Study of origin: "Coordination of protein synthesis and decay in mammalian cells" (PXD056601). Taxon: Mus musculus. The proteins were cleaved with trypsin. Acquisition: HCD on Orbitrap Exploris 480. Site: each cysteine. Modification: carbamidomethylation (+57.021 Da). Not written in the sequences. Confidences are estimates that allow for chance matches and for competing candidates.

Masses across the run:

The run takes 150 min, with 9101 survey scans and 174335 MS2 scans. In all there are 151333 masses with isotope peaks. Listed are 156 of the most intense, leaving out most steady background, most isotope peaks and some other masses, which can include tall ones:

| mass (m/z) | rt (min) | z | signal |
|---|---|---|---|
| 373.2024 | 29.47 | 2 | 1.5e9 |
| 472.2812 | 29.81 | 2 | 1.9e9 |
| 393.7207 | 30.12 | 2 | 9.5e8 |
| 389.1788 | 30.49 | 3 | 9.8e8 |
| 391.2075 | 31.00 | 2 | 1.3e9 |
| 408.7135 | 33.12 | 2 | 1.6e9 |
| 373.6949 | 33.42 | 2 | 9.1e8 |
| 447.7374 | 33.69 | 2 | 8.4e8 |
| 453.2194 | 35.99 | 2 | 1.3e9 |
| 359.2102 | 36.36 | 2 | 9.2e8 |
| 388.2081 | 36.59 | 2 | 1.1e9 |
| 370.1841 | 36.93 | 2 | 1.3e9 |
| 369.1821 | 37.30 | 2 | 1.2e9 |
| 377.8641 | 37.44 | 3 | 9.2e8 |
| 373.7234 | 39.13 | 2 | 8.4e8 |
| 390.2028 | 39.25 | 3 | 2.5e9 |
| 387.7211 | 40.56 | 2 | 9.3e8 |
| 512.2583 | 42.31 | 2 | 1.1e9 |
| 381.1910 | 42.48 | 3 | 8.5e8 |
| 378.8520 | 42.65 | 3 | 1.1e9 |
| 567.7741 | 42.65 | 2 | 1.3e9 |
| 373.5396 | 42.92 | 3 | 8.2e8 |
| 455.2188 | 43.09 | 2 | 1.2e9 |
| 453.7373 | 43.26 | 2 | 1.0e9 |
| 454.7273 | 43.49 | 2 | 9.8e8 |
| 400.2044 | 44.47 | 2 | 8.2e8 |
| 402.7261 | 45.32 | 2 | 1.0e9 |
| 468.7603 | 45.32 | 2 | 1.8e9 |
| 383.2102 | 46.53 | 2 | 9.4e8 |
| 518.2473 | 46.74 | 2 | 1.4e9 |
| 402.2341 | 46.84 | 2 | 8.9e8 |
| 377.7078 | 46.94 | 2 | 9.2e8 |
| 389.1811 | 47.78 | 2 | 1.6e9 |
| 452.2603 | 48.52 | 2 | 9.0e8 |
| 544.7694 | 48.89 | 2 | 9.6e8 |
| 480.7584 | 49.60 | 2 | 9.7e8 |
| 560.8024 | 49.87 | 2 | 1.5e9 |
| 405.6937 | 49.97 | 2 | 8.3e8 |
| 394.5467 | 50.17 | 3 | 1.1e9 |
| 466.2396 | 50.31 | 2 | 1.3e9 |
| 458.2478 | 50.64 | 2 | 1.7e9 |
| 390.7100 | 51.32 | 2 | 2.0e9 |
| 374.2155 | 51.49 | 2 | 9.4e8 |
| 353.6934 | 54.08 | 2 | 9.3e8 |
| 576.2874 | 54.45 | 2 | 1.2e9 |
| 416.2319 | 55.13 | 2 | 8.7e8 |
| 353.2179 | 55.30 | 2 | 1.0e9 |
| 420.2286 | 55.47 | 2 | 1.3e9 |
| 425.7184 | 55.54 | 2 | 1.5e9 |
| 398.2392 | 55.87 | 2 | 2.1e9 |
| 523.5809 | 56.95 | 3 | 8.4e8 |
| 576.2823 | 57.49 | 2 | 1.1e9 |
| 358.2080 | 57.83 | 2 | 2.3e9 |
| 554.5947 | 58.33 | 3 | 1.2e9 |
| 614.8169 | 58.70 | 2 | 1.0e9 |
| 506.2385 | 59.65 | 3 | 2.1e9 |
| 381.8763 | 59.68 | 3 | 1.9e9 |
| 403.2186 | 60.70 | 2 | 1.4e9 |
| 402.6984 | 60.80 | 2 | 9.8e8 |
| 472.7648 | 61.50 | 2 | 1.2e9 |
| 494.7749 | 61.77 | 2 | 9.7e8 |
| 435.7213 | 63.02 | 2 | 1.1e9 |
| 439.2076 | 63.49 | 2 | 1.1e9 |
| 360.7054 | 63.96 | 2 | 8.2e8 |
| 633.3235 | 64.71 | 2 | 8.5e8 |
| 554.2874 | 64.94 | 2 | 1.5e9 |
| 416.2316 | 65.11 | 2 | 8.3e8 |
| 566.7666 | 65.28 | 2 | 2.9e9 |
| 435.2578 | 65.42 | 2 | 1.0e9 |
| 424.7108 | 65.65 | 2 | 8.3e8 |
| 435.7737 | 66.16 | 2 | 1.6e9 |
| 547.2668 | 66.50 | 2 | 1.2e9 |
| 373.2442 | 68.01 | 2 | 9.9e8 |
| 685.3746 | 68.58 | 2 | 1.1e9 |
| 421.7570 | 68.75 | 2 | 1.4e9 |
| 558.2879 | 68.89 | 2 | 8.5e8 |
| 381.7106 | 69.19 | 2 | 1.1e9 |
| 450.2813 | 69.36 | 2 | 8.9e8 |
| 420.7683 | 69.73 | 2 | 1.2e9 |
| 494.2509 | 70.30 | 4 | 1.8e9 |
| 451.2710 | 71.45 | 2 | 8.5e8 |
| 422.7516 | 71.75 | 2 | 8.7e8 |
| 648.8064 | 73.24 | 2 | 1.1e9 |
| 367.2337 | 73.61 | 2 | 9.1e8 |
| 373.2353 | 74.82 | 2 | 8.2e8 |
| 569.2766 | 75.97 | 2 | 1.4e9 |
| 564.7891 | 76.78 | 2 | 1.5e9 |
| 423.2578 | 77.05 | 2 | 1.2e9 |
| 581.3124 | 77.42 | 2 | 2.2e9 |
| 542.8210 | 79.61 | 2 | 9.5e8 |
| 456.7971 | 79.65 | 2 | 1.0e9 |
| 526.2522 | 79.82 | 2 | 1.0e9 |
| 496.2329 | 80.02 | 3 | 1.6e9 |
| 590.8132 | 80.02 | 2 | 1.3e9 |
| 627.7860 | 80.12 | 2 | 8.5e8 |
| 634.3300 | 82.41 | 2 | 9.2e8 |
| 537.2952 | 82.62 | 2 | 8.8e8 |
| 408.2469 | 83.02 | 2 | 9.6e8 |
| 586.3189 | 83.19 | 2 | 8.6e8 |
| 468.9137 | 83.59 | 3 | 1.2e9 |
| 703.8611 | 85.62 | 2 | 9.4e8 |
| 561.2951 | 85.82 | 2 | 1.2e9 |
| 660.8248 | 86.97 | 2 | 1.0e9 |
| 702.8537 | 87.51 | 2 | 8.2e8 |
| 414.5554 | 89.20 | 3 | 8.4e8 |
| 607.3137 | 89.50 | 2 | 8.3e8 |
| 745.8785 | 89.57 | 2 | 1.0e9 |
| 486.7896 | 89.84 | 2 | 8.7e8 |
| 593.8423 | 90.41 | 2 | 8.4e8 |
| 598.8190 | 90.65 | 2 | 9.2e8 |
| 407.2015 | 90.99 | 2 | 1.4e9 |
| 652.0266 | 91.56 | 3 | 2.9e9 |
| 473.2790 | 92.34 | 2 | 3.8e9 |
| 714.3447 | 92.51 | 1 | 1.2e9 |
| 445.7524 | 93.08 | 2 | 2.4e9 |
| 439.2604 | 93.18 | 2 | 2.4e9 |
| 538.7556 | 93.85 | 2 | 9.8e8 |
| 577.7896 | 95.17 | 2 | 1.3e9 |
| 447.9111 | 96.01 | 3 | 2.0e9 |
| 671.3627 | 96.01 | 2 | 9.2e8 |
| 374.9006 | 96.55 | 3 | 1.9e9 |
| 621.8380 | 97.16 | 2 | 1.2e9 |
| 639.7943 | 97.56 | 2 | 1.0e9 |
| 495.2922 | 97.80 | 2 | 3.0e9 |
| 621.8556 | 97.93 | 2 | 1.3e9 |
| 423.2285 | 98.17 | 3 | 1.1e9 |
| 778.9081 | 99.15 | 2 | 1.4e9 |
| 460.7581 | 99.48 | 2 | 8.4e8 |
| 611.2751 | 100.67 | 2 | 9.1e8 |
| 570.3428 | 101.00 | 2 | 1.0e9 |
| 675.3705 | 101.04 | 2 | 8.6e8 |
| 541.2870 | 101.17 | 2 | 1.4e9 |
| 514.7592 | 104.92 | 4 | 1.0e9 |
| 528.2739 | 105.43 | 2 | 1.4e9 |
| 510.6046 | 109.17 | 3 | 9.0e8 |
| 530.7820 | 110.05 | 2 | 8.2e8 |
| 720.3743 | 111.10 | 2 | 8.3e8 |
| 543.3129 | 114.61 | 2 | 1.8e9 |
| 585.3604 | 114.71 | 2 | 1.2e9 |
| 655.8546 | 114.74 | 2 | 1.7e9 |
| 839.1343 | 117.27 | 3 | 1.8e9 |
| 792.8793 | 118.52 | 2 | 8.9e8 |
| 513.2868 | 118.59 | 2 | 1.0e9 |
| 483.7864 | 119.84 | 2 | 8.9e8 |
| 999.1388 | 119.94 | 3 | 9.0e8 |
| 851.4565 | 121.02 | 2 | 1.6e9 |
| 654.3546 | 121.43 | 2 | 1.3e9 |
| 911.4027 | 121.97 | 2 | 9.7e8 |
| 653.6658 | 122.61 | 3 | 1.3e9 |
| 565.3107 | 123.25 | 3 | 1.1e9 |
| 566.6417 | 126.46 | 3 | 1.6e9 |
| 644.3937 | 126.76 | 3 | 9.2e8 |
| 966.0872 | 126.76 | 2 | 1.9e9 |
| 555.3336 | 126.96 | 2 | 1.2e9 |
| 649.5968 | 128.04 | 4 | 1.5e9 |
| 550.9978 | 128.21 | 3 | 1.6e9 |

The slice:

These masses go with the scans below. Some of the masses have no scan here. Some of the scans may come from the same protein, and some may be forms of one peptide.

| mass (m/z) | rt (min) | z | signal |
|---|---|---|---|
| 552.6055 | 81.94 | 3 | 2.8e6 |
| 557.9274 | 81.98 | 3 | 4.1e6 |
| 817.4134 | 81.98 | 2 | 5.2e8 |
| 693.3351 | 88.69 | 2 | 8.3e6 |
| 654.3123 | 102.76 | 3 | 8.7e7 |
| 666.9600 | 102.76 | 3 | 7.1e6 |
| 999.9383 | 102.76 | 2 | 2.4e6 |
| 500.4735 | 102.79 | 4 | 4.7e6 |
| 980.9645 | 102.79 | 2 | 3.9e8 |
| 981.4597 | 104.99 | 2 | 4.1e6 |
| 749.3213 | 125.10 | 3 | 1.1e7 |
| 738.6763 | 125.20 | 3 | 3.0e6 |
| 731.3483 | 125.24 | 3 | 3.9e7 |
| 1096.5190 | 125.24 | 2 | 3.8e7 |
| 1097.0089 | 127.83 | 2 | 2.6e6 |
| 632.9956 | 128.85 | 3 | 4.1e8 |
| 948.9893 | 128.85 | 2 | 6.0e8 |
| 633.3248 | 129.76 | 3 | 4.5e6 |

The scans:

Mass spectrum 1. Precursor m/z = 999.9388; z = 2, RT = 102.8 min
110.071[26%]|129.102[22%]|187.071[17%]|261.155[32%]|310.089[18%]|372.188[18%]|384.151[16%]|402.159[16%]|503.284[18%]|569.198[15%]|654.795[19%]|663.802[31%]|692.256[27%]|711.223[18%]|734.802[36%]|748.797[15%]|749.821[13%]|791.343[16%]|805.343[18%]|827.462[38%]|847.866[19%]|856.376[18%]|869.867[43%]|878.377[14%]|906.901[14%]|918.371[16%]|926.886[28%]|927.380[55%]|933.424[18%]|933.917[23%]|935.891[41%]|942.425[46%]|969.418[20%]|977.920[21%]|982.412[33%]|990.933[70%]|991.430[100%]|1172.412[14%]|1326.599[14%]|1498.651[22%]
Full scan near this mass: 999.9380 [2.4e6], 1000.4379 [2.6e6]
Interpreted peaks: 991.430 (parent-NH3 2+) | 990.933 (parent-H2O 2+) | 942.425 (y(18) 2+) | 827.462 (y(7)) | 261.155 (y(2)) | 933.917 (y(18)-NH3 2+) | 129.102 (y(1)-H2O) | 1498.651 (y(14)) | 847.866 (y(16)-NH3 2+) | 856.376 (y(16) 2+) | 711.223 (b(7)) | 503.284 (y(4)) | 372.188 (y(3)-H2O) | 933.424 (y(18)-H2O 2+) | 187.071 (b(2)) | 384.151 (b(4)-H2O) | 402.159 (b(4)) | 1172.412 (b(12)) | 906.901 (y(17) 2+) | 749.821 (y(14) 2+)
Suggested sequence: DATNVGDEGGFAPNILENK plus a calcium ion in place of two protons (+37.947 Da), site not determined, 0.90
From: Alpha-enolase (Eno1, P17182)

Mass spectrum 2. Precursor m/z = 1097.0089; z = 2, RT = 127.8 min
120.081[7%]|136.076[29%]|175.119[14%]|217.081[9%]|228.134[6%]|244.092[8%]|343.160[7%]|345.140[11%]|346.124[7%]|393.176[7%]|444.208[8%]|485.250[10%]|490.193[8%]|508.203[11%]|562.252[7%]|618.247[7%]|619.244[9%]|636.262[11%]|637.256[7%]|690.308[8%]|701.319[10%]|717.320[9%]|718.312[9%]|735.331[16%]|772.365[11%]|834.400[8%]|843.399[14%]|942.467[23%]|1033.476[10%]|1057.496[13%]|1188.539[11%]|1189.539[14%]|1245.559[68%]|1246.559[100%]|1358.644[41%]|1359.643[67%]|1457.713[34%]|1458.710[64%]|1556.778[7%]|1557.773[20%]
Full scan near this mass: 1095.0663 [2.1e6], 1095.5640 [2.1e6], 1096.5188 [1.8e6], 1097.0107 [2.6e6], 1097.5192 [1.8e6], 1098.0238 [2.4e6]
Interpreted peaks: 1246.559 (y(11) isotope) | 1245.559 (y(11)) | 1359.643 (y(12) isotope) | 1458.710 (y(13) isotope) | 1358.644 (y(12)) | 1457.713 (y(13)) | 136.076 (Imm-Y) | 942.467 (y(8)) | 1557.773 (y(14) isotope) | 735.331 (b(7)) | 175.119 (y(1)) | 843.399 (y(7)) | 1189.539 (y(10) isotope) | 1057.496 (y(9)) | 1188.539 (y(10)) | 636.262 (b(6)) | 772.365 (y(6)) | 345.140 (int. TDQ) | 508.203 (b(5)) | 485.250 (y(3)) | 701.319 (y(5)) | 717.320 (b(7)-H2O) | 619.244 (b(6)-H2O isotope) | 217.081 (int. TD) | 244.092 (int. DQ) | 834.400 (b(8)) | 444.208 (int. TDQV) | 490.193 (b(5)-H2O) | 393.176 (b(4)) | 120.081 (Imm-F) | 343.160 (int. DQV) | 618.247 (b(6)-H2O) | 1556.778 (y(14)) | 228.134 (int. QV)
Suggested sequence: AGYTDQVVIGMDVAASEFYR with an M+1 precursor, 0.85
From: Alpha-enolase (Eno1, P17182)

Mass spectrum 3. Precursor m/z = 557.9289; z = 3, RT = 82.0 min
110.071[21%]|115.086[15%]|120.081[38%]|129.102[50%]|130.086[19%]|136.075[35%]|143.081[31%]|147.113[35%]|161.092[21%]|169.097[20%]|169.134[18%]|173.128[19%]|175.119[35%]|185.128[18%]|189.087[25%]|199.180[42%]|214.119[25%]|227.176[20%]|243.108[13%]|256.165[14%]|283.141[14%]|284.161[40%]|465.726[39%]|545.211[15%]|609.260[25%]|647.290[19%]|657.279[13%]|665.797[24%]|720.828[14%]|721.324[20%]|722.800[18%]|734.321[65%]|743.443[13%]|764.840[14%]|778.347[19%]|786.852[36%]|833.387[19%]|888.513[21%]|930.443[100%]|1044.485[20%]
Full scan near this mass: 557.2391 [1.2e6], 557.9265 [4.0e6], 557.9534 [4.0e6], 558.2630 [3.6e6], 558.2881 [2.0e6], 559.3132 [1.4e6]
Interpreted peaks: 129.102 (y(1)-H2O) | 786.852 (y(14) 2+) | 147.113 (y(1)) | 609.260 (y(11) 2+) | 214.119 (b(2)) | 665.797 (y(12) 2+) | 721.324 (y(13)-NH3 2+) | 778.347 (y(14)-NH3 2+) | 130.086 (y(1)-NH3) | 720.828 (y(13)-H2O 2+) | 657.279 (y(12)-NH3 2+)
Suggested sequence: VNQIGSVTESLQACK and a potassium ion in place of a proton (+37.956 Da), position not fixed by the fragments, 0.20; or VNQIGSVTESIQACK with a potassium ion in place of a proton (+37.956 Da); the site is not settled, 0.20
The sequence fits with Ile and with Leu.
From: Alpha-enolase (Eno1, P17182) (or a close relative), if the peptide is right

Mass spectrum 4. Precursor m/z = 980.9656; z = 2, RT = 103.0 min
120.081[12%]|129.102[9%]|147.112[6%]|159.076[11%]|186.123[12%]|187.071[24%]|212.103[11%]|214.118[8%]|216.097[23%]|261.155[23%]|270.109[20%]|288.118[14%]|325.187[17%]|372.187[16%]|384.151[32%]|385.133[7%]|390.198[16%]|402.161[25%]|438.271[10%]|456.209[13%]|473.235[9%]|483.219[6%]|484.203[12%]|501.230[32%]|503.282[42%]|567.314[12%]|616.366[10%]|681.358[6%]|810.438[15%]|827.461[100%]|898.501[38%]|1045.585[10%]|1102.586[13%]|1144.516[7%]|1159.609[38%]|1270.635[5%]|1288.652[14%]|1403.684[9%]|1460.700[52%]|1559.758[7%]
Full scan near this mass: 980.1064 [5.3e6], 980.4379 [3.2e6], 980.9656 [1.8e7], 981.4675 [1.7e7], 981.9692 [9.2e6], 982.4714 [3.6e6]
Relative to scan 1, the neutral mass is about 37.95 Da lighter. Shared peaks include that scan's b(2), b(4), y(2), y(4) and y(7). Shifted by that mass: that scan's y(14) to 1460.700.
Interpreted peaks: 827.461 (y(7)) | 1460.700 (y(14)) | 503.282 (y(4)) | 1159.609 (y(11)) | 898.501 (y(8)) | 384.151 (b(4)-H2O) | 501.230 (b(5)) | 402.161 (b(4)) | 187.071 (b(2)) | 216.097 (int. TN) | 261.155 (y(2)) | 270.109 (b(3)-H2O) | 325.187 (int. PNI) | 390.198 (y(3)) | 372.187 (y(3)-H2O) | 810.438 (y(7)-NH3) | 288.118 (b(3)) | 1288.652 (y(12)) | 1102.586 (y(10)) | 484.203 (b(5)-NH3) | 567.314 (int. PNILE) | 120.081 (Imm-F) | 186.123 (int. NV-CO) | 159.076 (a(2)) | 212.103 (int. PN) | 616.366 (y(5)) | 438.271 (int. PNIL) | 473.235 (a(5)) | 1403.684 (y(13)) | 129.102 (y(1)-H2O) | 214.118 (int. NV) | 1559.758 (y(15)) | 385.133 (b(4)-NH3) | 147.112 (y(1)) | 483.219 (b(5)-H2O) | 681.358 (int. PNILEN) | 1270.635 (y(12)-H2O)
Suggested sequence: DATNVGDEGGFAPNILENK, 0.99
From: Alpha-enolase (Eno1, P17182)

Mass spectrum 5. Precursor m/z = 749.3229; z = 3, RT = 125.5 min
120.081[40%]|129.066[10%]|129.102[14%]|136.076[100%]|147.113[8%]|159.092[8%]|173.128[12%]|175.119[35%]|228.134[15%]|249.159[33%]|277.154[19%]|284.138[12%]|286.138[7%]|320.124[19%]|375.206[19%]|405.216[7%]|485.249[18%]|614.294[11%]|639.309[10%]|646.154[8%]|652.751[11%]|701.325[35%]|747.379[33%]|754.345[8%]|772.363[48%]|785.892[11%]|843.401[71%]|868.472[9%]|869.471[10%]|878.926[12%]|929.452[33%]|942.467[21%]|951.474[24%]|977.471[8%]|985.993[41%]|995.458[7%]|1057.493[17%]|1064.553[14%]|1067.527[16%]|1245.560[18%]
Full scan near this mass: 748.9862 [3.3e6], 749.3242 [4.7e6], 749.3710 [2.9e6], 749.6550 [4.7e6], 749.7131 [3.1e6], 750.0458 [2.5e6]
Interpreted peaks: 136.076 (Imm-Y) | 843.401 (y(7)) | 772.363 (y(6)) | 120.081 (Imm-F) | 175.119 (y(1)) | 701.325 (y(5)) | 942.467 (y(8)) | 485.249 (y(3)) | 228.134 (int. QV) | 614.294 (y(4)) | 129.066 (b(2)) | 754.345 (y(6)-H2O)
Suggested sequence: AGYTDQVVIGM[Oxidation]DVAASEFYR with a calcium ion in place of two protons (+37.947 Da) (unlocalised), 0.40
From: Alpha-enolase (Eno1, P17182), if the peptide is right

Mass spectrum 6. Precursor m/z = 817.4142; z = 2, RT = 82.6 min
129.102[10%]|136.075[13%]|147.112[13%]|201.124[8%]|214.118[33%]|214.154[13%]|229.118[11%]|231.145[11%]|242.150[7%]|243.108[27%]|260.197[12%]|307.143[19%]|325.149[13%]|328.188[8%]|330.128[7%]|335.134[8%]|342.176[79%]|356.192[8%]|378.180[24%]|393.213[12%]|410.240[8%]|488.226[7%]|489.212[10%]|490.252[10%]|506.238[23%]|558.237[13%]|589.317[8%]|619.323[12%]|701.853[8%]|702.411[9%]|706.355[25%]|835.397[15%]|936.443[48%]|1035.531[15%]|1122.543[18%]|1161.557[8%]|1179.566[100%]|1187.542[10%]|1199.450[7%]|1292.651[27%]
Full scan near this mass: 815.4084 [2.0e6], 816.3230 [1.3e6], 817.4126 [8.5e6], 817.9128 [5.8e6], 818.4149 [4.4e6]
Interpreted peaks: 1179.566 (y(11)) | 342.176 (b(3)) | 936.443 (y(8)) | 214.118 (b(2)) | 243.108 (int. NQ) | 1292.651 (y(12)) | 706.355 (y(6)) | 378.180 (y(3)) | 506.238 (y(4)) | 307.143 (y(2)) | 1122.543 (y(10)) | 835.397 (y(7)) | 325.149 (b(3)-NH3) | 147.112 (y(1)) | 214.154 (int. QI-CO) | 619.323 (y(5)) | 489.212 (y(4)-NH3) | 129.102 (y(1)-H2O) | 1161.557 (y(11)-H2O) | 356.192 (int. NQI) | 701.853 (y(13)-H2O 2+) | 201.124 (int. VT) | 242.150 (int. QI) | 488.226 (y(4)-H2O)
Suggested sequence: VNQIGSVTESLQACK, 0.50; or VNQIGSVTESIQACK, 0.50
The sequence fits with Ile and with Leu.
From: Alpha-enolase (Eno1, P17182) (or a close relative)

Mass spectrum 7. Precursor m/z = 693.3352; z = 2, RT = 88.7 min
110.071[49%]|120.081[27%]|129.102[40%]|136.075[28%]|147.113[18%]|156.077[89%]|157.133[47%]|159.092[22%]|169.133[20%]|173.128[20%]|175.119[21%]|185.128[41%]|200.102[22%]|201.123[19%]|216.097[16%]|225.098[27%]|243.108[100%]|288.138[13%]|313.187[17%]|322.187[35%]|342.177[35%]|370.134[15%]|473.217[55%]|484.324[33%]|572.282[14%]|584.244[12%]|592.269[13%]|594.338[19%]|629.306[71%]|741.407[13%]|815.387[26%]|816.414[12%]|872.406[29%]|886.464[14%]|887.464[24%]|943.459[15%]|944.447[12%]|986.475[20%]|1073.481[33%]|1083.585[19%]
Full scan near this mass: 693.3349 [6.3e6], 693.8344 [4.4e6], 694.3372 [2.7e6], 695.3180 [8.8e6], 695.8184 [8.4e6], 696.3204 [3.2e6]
Interpreted peaks: 243.108 (y(2)) | 156.077 (y(1)) | 629.306 (y(6)) | 473.217 (y(4)) | 110.071 (Imm-H) | 157.133 (a(2)) | 185.128 (b(2)) | 342.177 (y(3)) | 1073.481 (y(10)) | 872.406 (y(8)) | 225.098 (y(2)-H2O) | 815.387 (y(7)) | 159.092 (Imm-W) | 200.102 (int. AQ) | 313.187 (b(3)) | 216.097 (int. QS) | 572.282 (y(5)) | 592.269 (y(11)-H2O 2+) | 288.138 (int. GVM)
Suggested sequence: LAQSNGWGVMVSH, 0.99
From: Alpha-enolase (Eno1, P17182) (or a close relative)

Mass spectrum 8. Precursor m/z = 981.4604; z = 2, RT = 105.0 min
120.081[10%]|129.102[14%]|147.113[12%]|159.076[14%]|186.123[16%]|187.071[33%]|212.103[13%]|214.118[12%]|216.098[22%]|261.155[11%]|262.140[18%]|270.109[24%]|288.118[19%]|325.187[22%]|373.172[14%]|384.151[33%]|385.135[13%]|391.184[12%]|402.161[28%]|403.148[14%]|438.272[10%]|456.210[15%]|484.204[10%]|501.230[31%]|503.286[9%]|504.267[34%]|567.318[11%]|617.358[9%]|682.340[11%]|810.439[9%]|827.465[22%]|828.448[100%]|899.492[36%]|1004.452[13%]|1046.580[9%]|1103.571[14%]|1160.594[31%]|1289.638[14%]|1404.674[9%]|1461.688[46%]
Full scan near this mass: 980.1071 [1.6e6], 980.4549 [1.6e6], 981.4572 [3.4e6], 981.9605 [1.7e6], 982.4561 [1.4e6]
Relative to scan 4, this peptide measures about 0.99 Da heavier. The peaks in common include that scan's b(2), b(3), b(4), b(5) and y(1). Moved by the same mass: scan 4's y(2) to 262.140, y(3) to 391.184, y(4) to 504.267, y(5) to 617.358, y(7) to 828.448.
Interpreted peaks: 828.448 (y(7)) | 1461.688 (y(14)) | 899.492 (y(8)) | 504.267 (y(4)) | 384.151 (b(4)-H2O) | 187.071 (b(2)) | 1160.594 (y(11)) | 501.230 (b(5)) | 402.161 (b(4)) | 270.109 (b(3)-H2O) | 325.187 (int. PNI) | 216.098 (int. TN) | 288.118 (b(3)) | 262.140 (y(2)) | 186.123 (int. NV-CO) | 159.076 (a(2)) | 1289.638 (y(12)) | 373.172 (y(3)-H2O) | 1103.571 (y(10)) | 129.102 (y(1)-H2O) | 212.103 (int. PN) | 385.135 (b(4)-NH3) | 214.118 (int. NV) | 391.184 (y(3)) | 147.113 (y(1)) | 682.340 (int. PNILEN[Deamidated]) | 567.318 (int. PNILE) | 484.204 (b(5)-NH3) | 120.081 (Imm-F) | 438.272 (int. PNIL) | 1404.674 (y(13)) | 617.358 (y(5)) | 810.439 (y(7)-H2O)
Suggested sequence: DATNVGDEGGFAPNILEN[Deamidated]K, 0.98
From: Alpha-enolase (Eno1, P17182)

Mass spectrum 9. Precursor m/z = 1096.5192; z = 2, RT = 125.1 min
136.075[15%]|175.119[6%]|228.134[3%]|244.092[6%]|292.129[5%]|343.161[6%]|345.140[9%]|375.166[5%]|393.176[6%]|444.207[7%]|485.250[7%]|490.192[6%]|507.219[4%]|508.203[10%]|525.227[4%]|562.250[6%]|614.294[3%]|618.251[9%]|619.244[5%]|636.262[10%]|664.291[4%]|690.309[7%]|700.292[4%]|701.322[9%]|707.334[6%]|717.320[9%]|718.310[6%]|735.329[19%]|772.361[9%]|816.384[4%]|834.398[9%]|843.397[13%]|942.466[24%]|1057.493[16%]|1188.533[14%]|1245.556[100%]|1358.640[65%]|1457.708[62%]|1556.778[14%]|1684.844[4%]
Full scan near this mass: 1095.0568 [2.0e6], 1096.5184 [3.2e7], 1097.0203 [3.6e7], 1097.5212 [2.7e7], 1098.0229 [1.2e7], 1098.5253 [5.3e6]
Interpreted peaks: 1245.556 (y(11)) | 1358.640 (y(12)) | 1457.708 (y(13)) | 942.466 (y(8)) | 735.329 (b(7)) | 1057.493 (y(9)) | 136.075 (Imm-Y) | 1188.533 (y(10)) | 1556.778 (y(14)) | 843.397 (y(7)) | 636.262 (b(6)) | 508.203 (b(5)) | 345.140 (int. TDQ) | 834.398 (b(8)) | 701.322 (y(5)) | 717.320 (b(7)-H2O) | 772.361 (y(6)) | 618.251 (b(6)-H2O) | 485.250 (y(3)) | 444.207 (int. TDQV) | 175.119 (y(1)) | 490.192 (b(5)-H2O) | 393.176 (b(4)) | 244.092 (int. DQ) | 343.161 (int. DQV) | 707.334 (a(7)) | 718.310 (b(7)-NH3) | 292.129 (b(3)) | 375.166 (b(4)-H2O) | 816.384 (b(8)-H2O) | 1684.844 (y(15)) | 614.294 (y(4)) | 228.134 (int. QV)
Suggested sequence: AGYTDQVVIGMDVAASEFYR, 0.99
From: Alpha-enolase (Eno1, P17182)

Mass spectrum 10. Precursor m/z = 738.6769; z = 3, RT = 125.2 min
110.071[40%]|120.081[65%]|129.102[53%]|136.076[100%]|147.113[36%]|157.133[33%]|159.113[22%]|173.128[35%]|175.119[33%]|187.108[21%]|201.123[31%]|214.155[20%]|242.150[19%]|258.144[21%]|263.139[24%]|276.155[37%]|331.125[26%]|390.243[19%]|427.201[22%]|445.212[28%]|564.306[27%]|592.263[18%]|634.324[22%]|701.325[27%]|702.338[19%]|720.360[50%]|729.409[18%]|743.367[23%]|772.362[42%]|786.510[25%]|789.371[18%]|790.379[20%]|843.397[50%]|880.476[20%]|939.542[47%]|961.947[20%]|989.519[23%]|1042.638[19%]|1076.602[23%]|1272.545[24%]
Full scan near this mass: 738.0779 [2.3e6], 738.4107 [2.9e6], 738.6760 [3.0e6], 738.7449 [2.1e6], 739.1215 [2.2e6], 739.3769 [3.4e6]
Interpreted peaks: 136.076 (Imm-Y) | 120.081 (Imm-F) | 843.397 (y(7)) | 772.362 (y(6)) | 175.119 (y(1)) | 701.325 (y(5)) | 1272.545 (b(12)) | 961.947 (y(17) 2+) | 242.150 (int. VAA)
Suggested sequence: AGYTDQVVIGMDVAASEFYR with a sodium ion in place of a proton (+21.982 Da) (unlocalised), 0.40
From: Alpha-enolase (Eno1, P17182), if the peptide is right

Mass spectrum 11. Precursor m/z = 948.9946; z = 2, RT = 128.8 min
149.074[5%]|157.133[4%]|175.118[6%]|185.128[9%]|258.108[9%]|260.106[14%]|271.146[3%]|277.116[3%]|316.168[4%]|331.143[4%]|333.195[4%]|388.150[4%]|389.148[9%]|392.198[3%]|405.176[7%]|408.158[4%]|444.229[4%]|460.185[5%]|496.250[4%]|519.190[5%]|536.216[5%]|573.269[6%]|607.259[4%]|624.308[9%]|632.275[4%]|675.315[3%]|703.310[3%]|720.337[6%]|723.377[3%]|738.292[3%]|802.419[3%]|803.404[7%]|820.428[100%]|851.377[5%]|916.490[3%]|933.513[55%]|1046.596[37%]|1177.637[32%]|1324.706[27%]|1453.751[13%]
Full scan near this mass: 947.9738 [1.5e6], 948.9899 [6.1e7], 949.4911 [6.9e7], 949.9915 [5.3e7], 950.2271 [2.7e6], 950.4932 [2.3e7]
Interpreted peaks: 820.428 (y(8)) | 933.513 (y(9)) | 1046.596 (y(10)) | 1177.637 (y(11)) | 1324.706 (y(12)) | 260.106 (int. MQ) | 1453.751 (y(13)) | 185.128 (b(2)) | 258.108 (int. QE) | 624.308 (y(6)) | 389.148 (int. MQE) | 803.404 (y(8)-NH3) | 405.176 (int. QEF) | 720.337 (b(6)) | 573.269 (b(5)) | 175.118 (y(1)) | 851.377 (b(7)) | 536.216 (int. MQEF) | 460.185 (int. AMQE) | 496.250 (y(4)) | 157.133 (a(2)) | 331.143 (int. AMQ) | 408.158 (int. EFM) | 444.229 (b(4)) | 316.168 (b(3)) | 916.490 (y(9)-NH3) | 802.419 (y(8)-H2O) | 703.310 (b(6)-NH3) | 392.198 (int. FMI) | 723.377 (y(7)) | 277.116 (int. EF)
Suggested sequence: LAMQEFMILPVGASSFR, 0.90
From: Alpha-enolase (Eno1, P17182)

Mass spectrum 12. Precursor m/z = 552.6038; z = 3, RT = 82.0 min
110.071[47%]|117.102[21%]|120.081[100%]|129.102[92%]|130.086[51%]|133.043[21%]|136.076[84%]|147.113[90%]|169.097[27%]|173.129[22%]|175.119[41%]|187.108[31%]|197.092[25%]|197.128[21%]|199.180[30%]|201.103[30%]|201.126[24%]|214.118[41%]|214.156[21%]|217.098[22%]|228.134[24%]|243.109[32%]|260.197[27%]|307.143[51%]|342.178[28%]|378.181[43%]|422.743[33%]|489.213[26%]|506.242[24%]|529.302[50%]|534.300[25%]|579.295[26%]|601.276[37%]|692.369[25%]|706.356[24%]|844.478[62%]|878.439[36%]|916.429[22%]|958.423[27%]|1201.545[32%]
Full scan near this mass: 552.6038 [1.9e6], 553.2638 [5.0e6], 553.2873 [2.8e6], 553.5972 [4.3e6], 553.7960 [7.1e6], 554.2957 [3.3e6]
Interpreted peaks: 129.102 (y(1)-H2O) | 147.113 (y(1)) | 307.143 (y(2)) | 130.086 (y(1)-NH3) | 378.181 (y(3)) | 214.118 (b(2)) | 601.276 (y(11) 2+) | 1201.545 (y(11)) | 342.178 (b(3)) | 958.423 (y(8)) | 489.213 (y(4)-NH3) | 197.092 (b(2)-NH3) | 506.242 (y(4)) | 706.356 (y(6)) | 133.043 (Imm-C(cam))
Suggested sequence: VNQIGSVTESLQACK plus a sodium ion in place of a proton (+21.982 Da), site not determined, 0.45; or VNQIGSVTESIQACK with a sodium ion in place of a proton (+21.982 Da) (unlocalised), 0.45
The sequence fits with Ile and with Leu.
From: Alpha-enolase (Eno1, P17182) (or a close relative)

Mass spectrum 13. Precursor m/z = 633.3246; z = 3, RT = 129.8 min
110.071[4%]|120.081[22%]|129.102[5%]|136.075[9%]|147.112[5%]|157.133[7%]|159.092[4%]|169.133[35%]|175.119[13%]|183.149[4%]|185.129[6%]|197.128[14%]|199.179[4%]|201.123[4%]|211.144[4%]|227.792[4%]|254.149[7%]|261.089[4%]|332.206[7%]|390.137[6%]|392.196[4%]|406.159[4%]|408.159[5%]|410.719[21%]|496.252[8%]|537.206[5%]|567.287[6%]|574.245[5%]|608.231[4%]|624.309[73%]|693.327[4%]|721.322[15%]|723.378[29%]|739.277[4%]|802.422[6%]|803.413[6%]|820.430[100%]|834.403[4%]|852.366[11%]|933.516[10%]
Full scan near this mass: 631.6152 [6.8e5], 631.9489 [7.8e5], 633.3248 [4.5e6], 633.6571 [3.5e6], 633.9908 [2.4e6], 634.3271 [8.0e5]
Relative to scan 11, the neutral mass is about 0.98 Da heavier. The peaks in common include scan 11's b(2), y(1), y(4), y(6), y(7), y(8) and y(9). Shifted by that mass: that scan's b(6) to 721.322, b(7) to 852.366.
Interpreted peaks: 820.430 (y(8)) | 624.309 (y(6)) | 169.133 (int. PV-CO) | 723.378 (y(7)) | 120.081 (Imm-F) | 410.719 (y(8) 2+) | 721.322 (b(6)) | 197.128 (int. PV) | 175.119 (y(1)) | 852.366 (b(7)) | 933.516 (y(9)) | 496.252 (y(4)) | 157.133 (a(2)) | 254.149 (int. PVG) | 185.129 (b(2)) | 567.287 (y(5)) | 802.422 (y(8)-H2O) | 408.159 (int. EFM) | 261.089 (int. MQ[Deamidated]) | 406.159 (int. Q[Deamidated]EF) | 183.149 (int. LP-CO) | 392.196 (y(3)-NH3) | 693.327 (a(6)) | 211.144 (int. LP)
Suggested sequence: LAMQ[Deamidated]EFMILPVGASSFR, 0.95
From: Alpha-enolase (Eno1, P17182)

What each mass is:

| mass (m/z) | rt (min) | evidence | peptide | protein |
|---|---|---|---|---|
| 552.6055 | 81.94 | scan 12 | VNQIGSVTESLQACK with a sodium ion in place of a proton (+21.982 Da); the site is not settled (I or L uncertain) | Eno1 (or a close relative) |
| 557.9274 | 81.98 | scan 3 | VNQIGSVTESLQACK with a potassium ion in place of a proton (+37.956 Da) (unlocalised) (only a guess) | Eno1 (or a close relative), if the peptide is right |
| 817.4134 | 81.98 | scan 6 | VNQIGSVTESLQACK (I or L uncertain) | Eno1 (or a close relative) |
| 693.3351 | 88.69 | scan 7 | LAQSNGWGVMVSH | Eno1 (or a close relative) |
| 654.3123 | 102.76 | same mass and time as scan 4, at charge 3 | DATNVGDEGGFAPNILENK | Eno1 |
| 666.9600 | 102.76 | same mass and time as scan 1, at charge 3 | DATNVGDEGGFAPNILENK, carrying a calcium ion in place of two protons (+37.947 Da) at an undetermined site | Eno1 |
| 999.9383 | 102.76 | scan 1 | DATNVGDEGGFAPNILENK + a calcium ion in place of two protons (+37.947 Da) (site open) | Eno1 |
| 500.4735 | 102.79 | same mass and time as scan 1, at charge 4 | DATNVGDEGGFAPNILENK with a calcium ion in place of two protons (+37.947 Da); the site is not settled | Eno1 |
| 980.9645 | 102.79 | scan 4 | DATNVGDEGGFAPNILENK | Eno1 |
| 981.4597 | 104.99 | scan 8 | DATNVGDEGGFAPNILEN[Deamidated]K | Eno1 |
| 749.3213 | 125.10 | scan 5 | AGYTDQVVIGM[Oxidation]DVAASEFYR + a calcium ion in place of two protons (+37.947 Da) (site open) (only a guess) | Eno1, if the peptide is right |
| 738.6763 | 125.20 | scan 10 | AGYTDQVVIGMDVAASEFYR plus a sodium ion in place of a proton (+21.982 Da), site not determined (only a guess) | Eno1, if the peptide is right |
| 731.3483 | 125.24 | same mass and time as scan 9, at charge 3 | AGYTDQVVIGMDVAASEFYR | Eno1 |
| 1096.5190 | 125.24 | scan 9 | AGYTDQVVIGMDVAASEFYR | Eno1 |
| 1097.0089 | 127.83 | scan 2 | AGYTDQVVIGMDVAASEFYR with an M+1 precursor | Eno1 |
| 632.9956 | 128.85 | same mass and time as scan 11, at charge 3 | LAMQEFMILPVGASSFR | Eno1 |
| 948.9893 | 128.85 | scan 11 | LAMQEFMILPVGASSFR | Eno1 |
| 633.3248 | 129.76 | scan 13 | LAMQ[Deamidated]EFMILPVGASSFR | Eno1 |

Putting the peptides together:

- Scans 1, 2, 4, 6, 7, 8, 9, 11, 12 and 13: 5 peptides of Alpha-enolase (Eno1, P17182). These scans cover residues 163-179, 203-221, 234-253 and 344-371 of its 434 residues. 2 of the peptides could also come from a close relative. Scans 3, 5 and 10 may belong here too.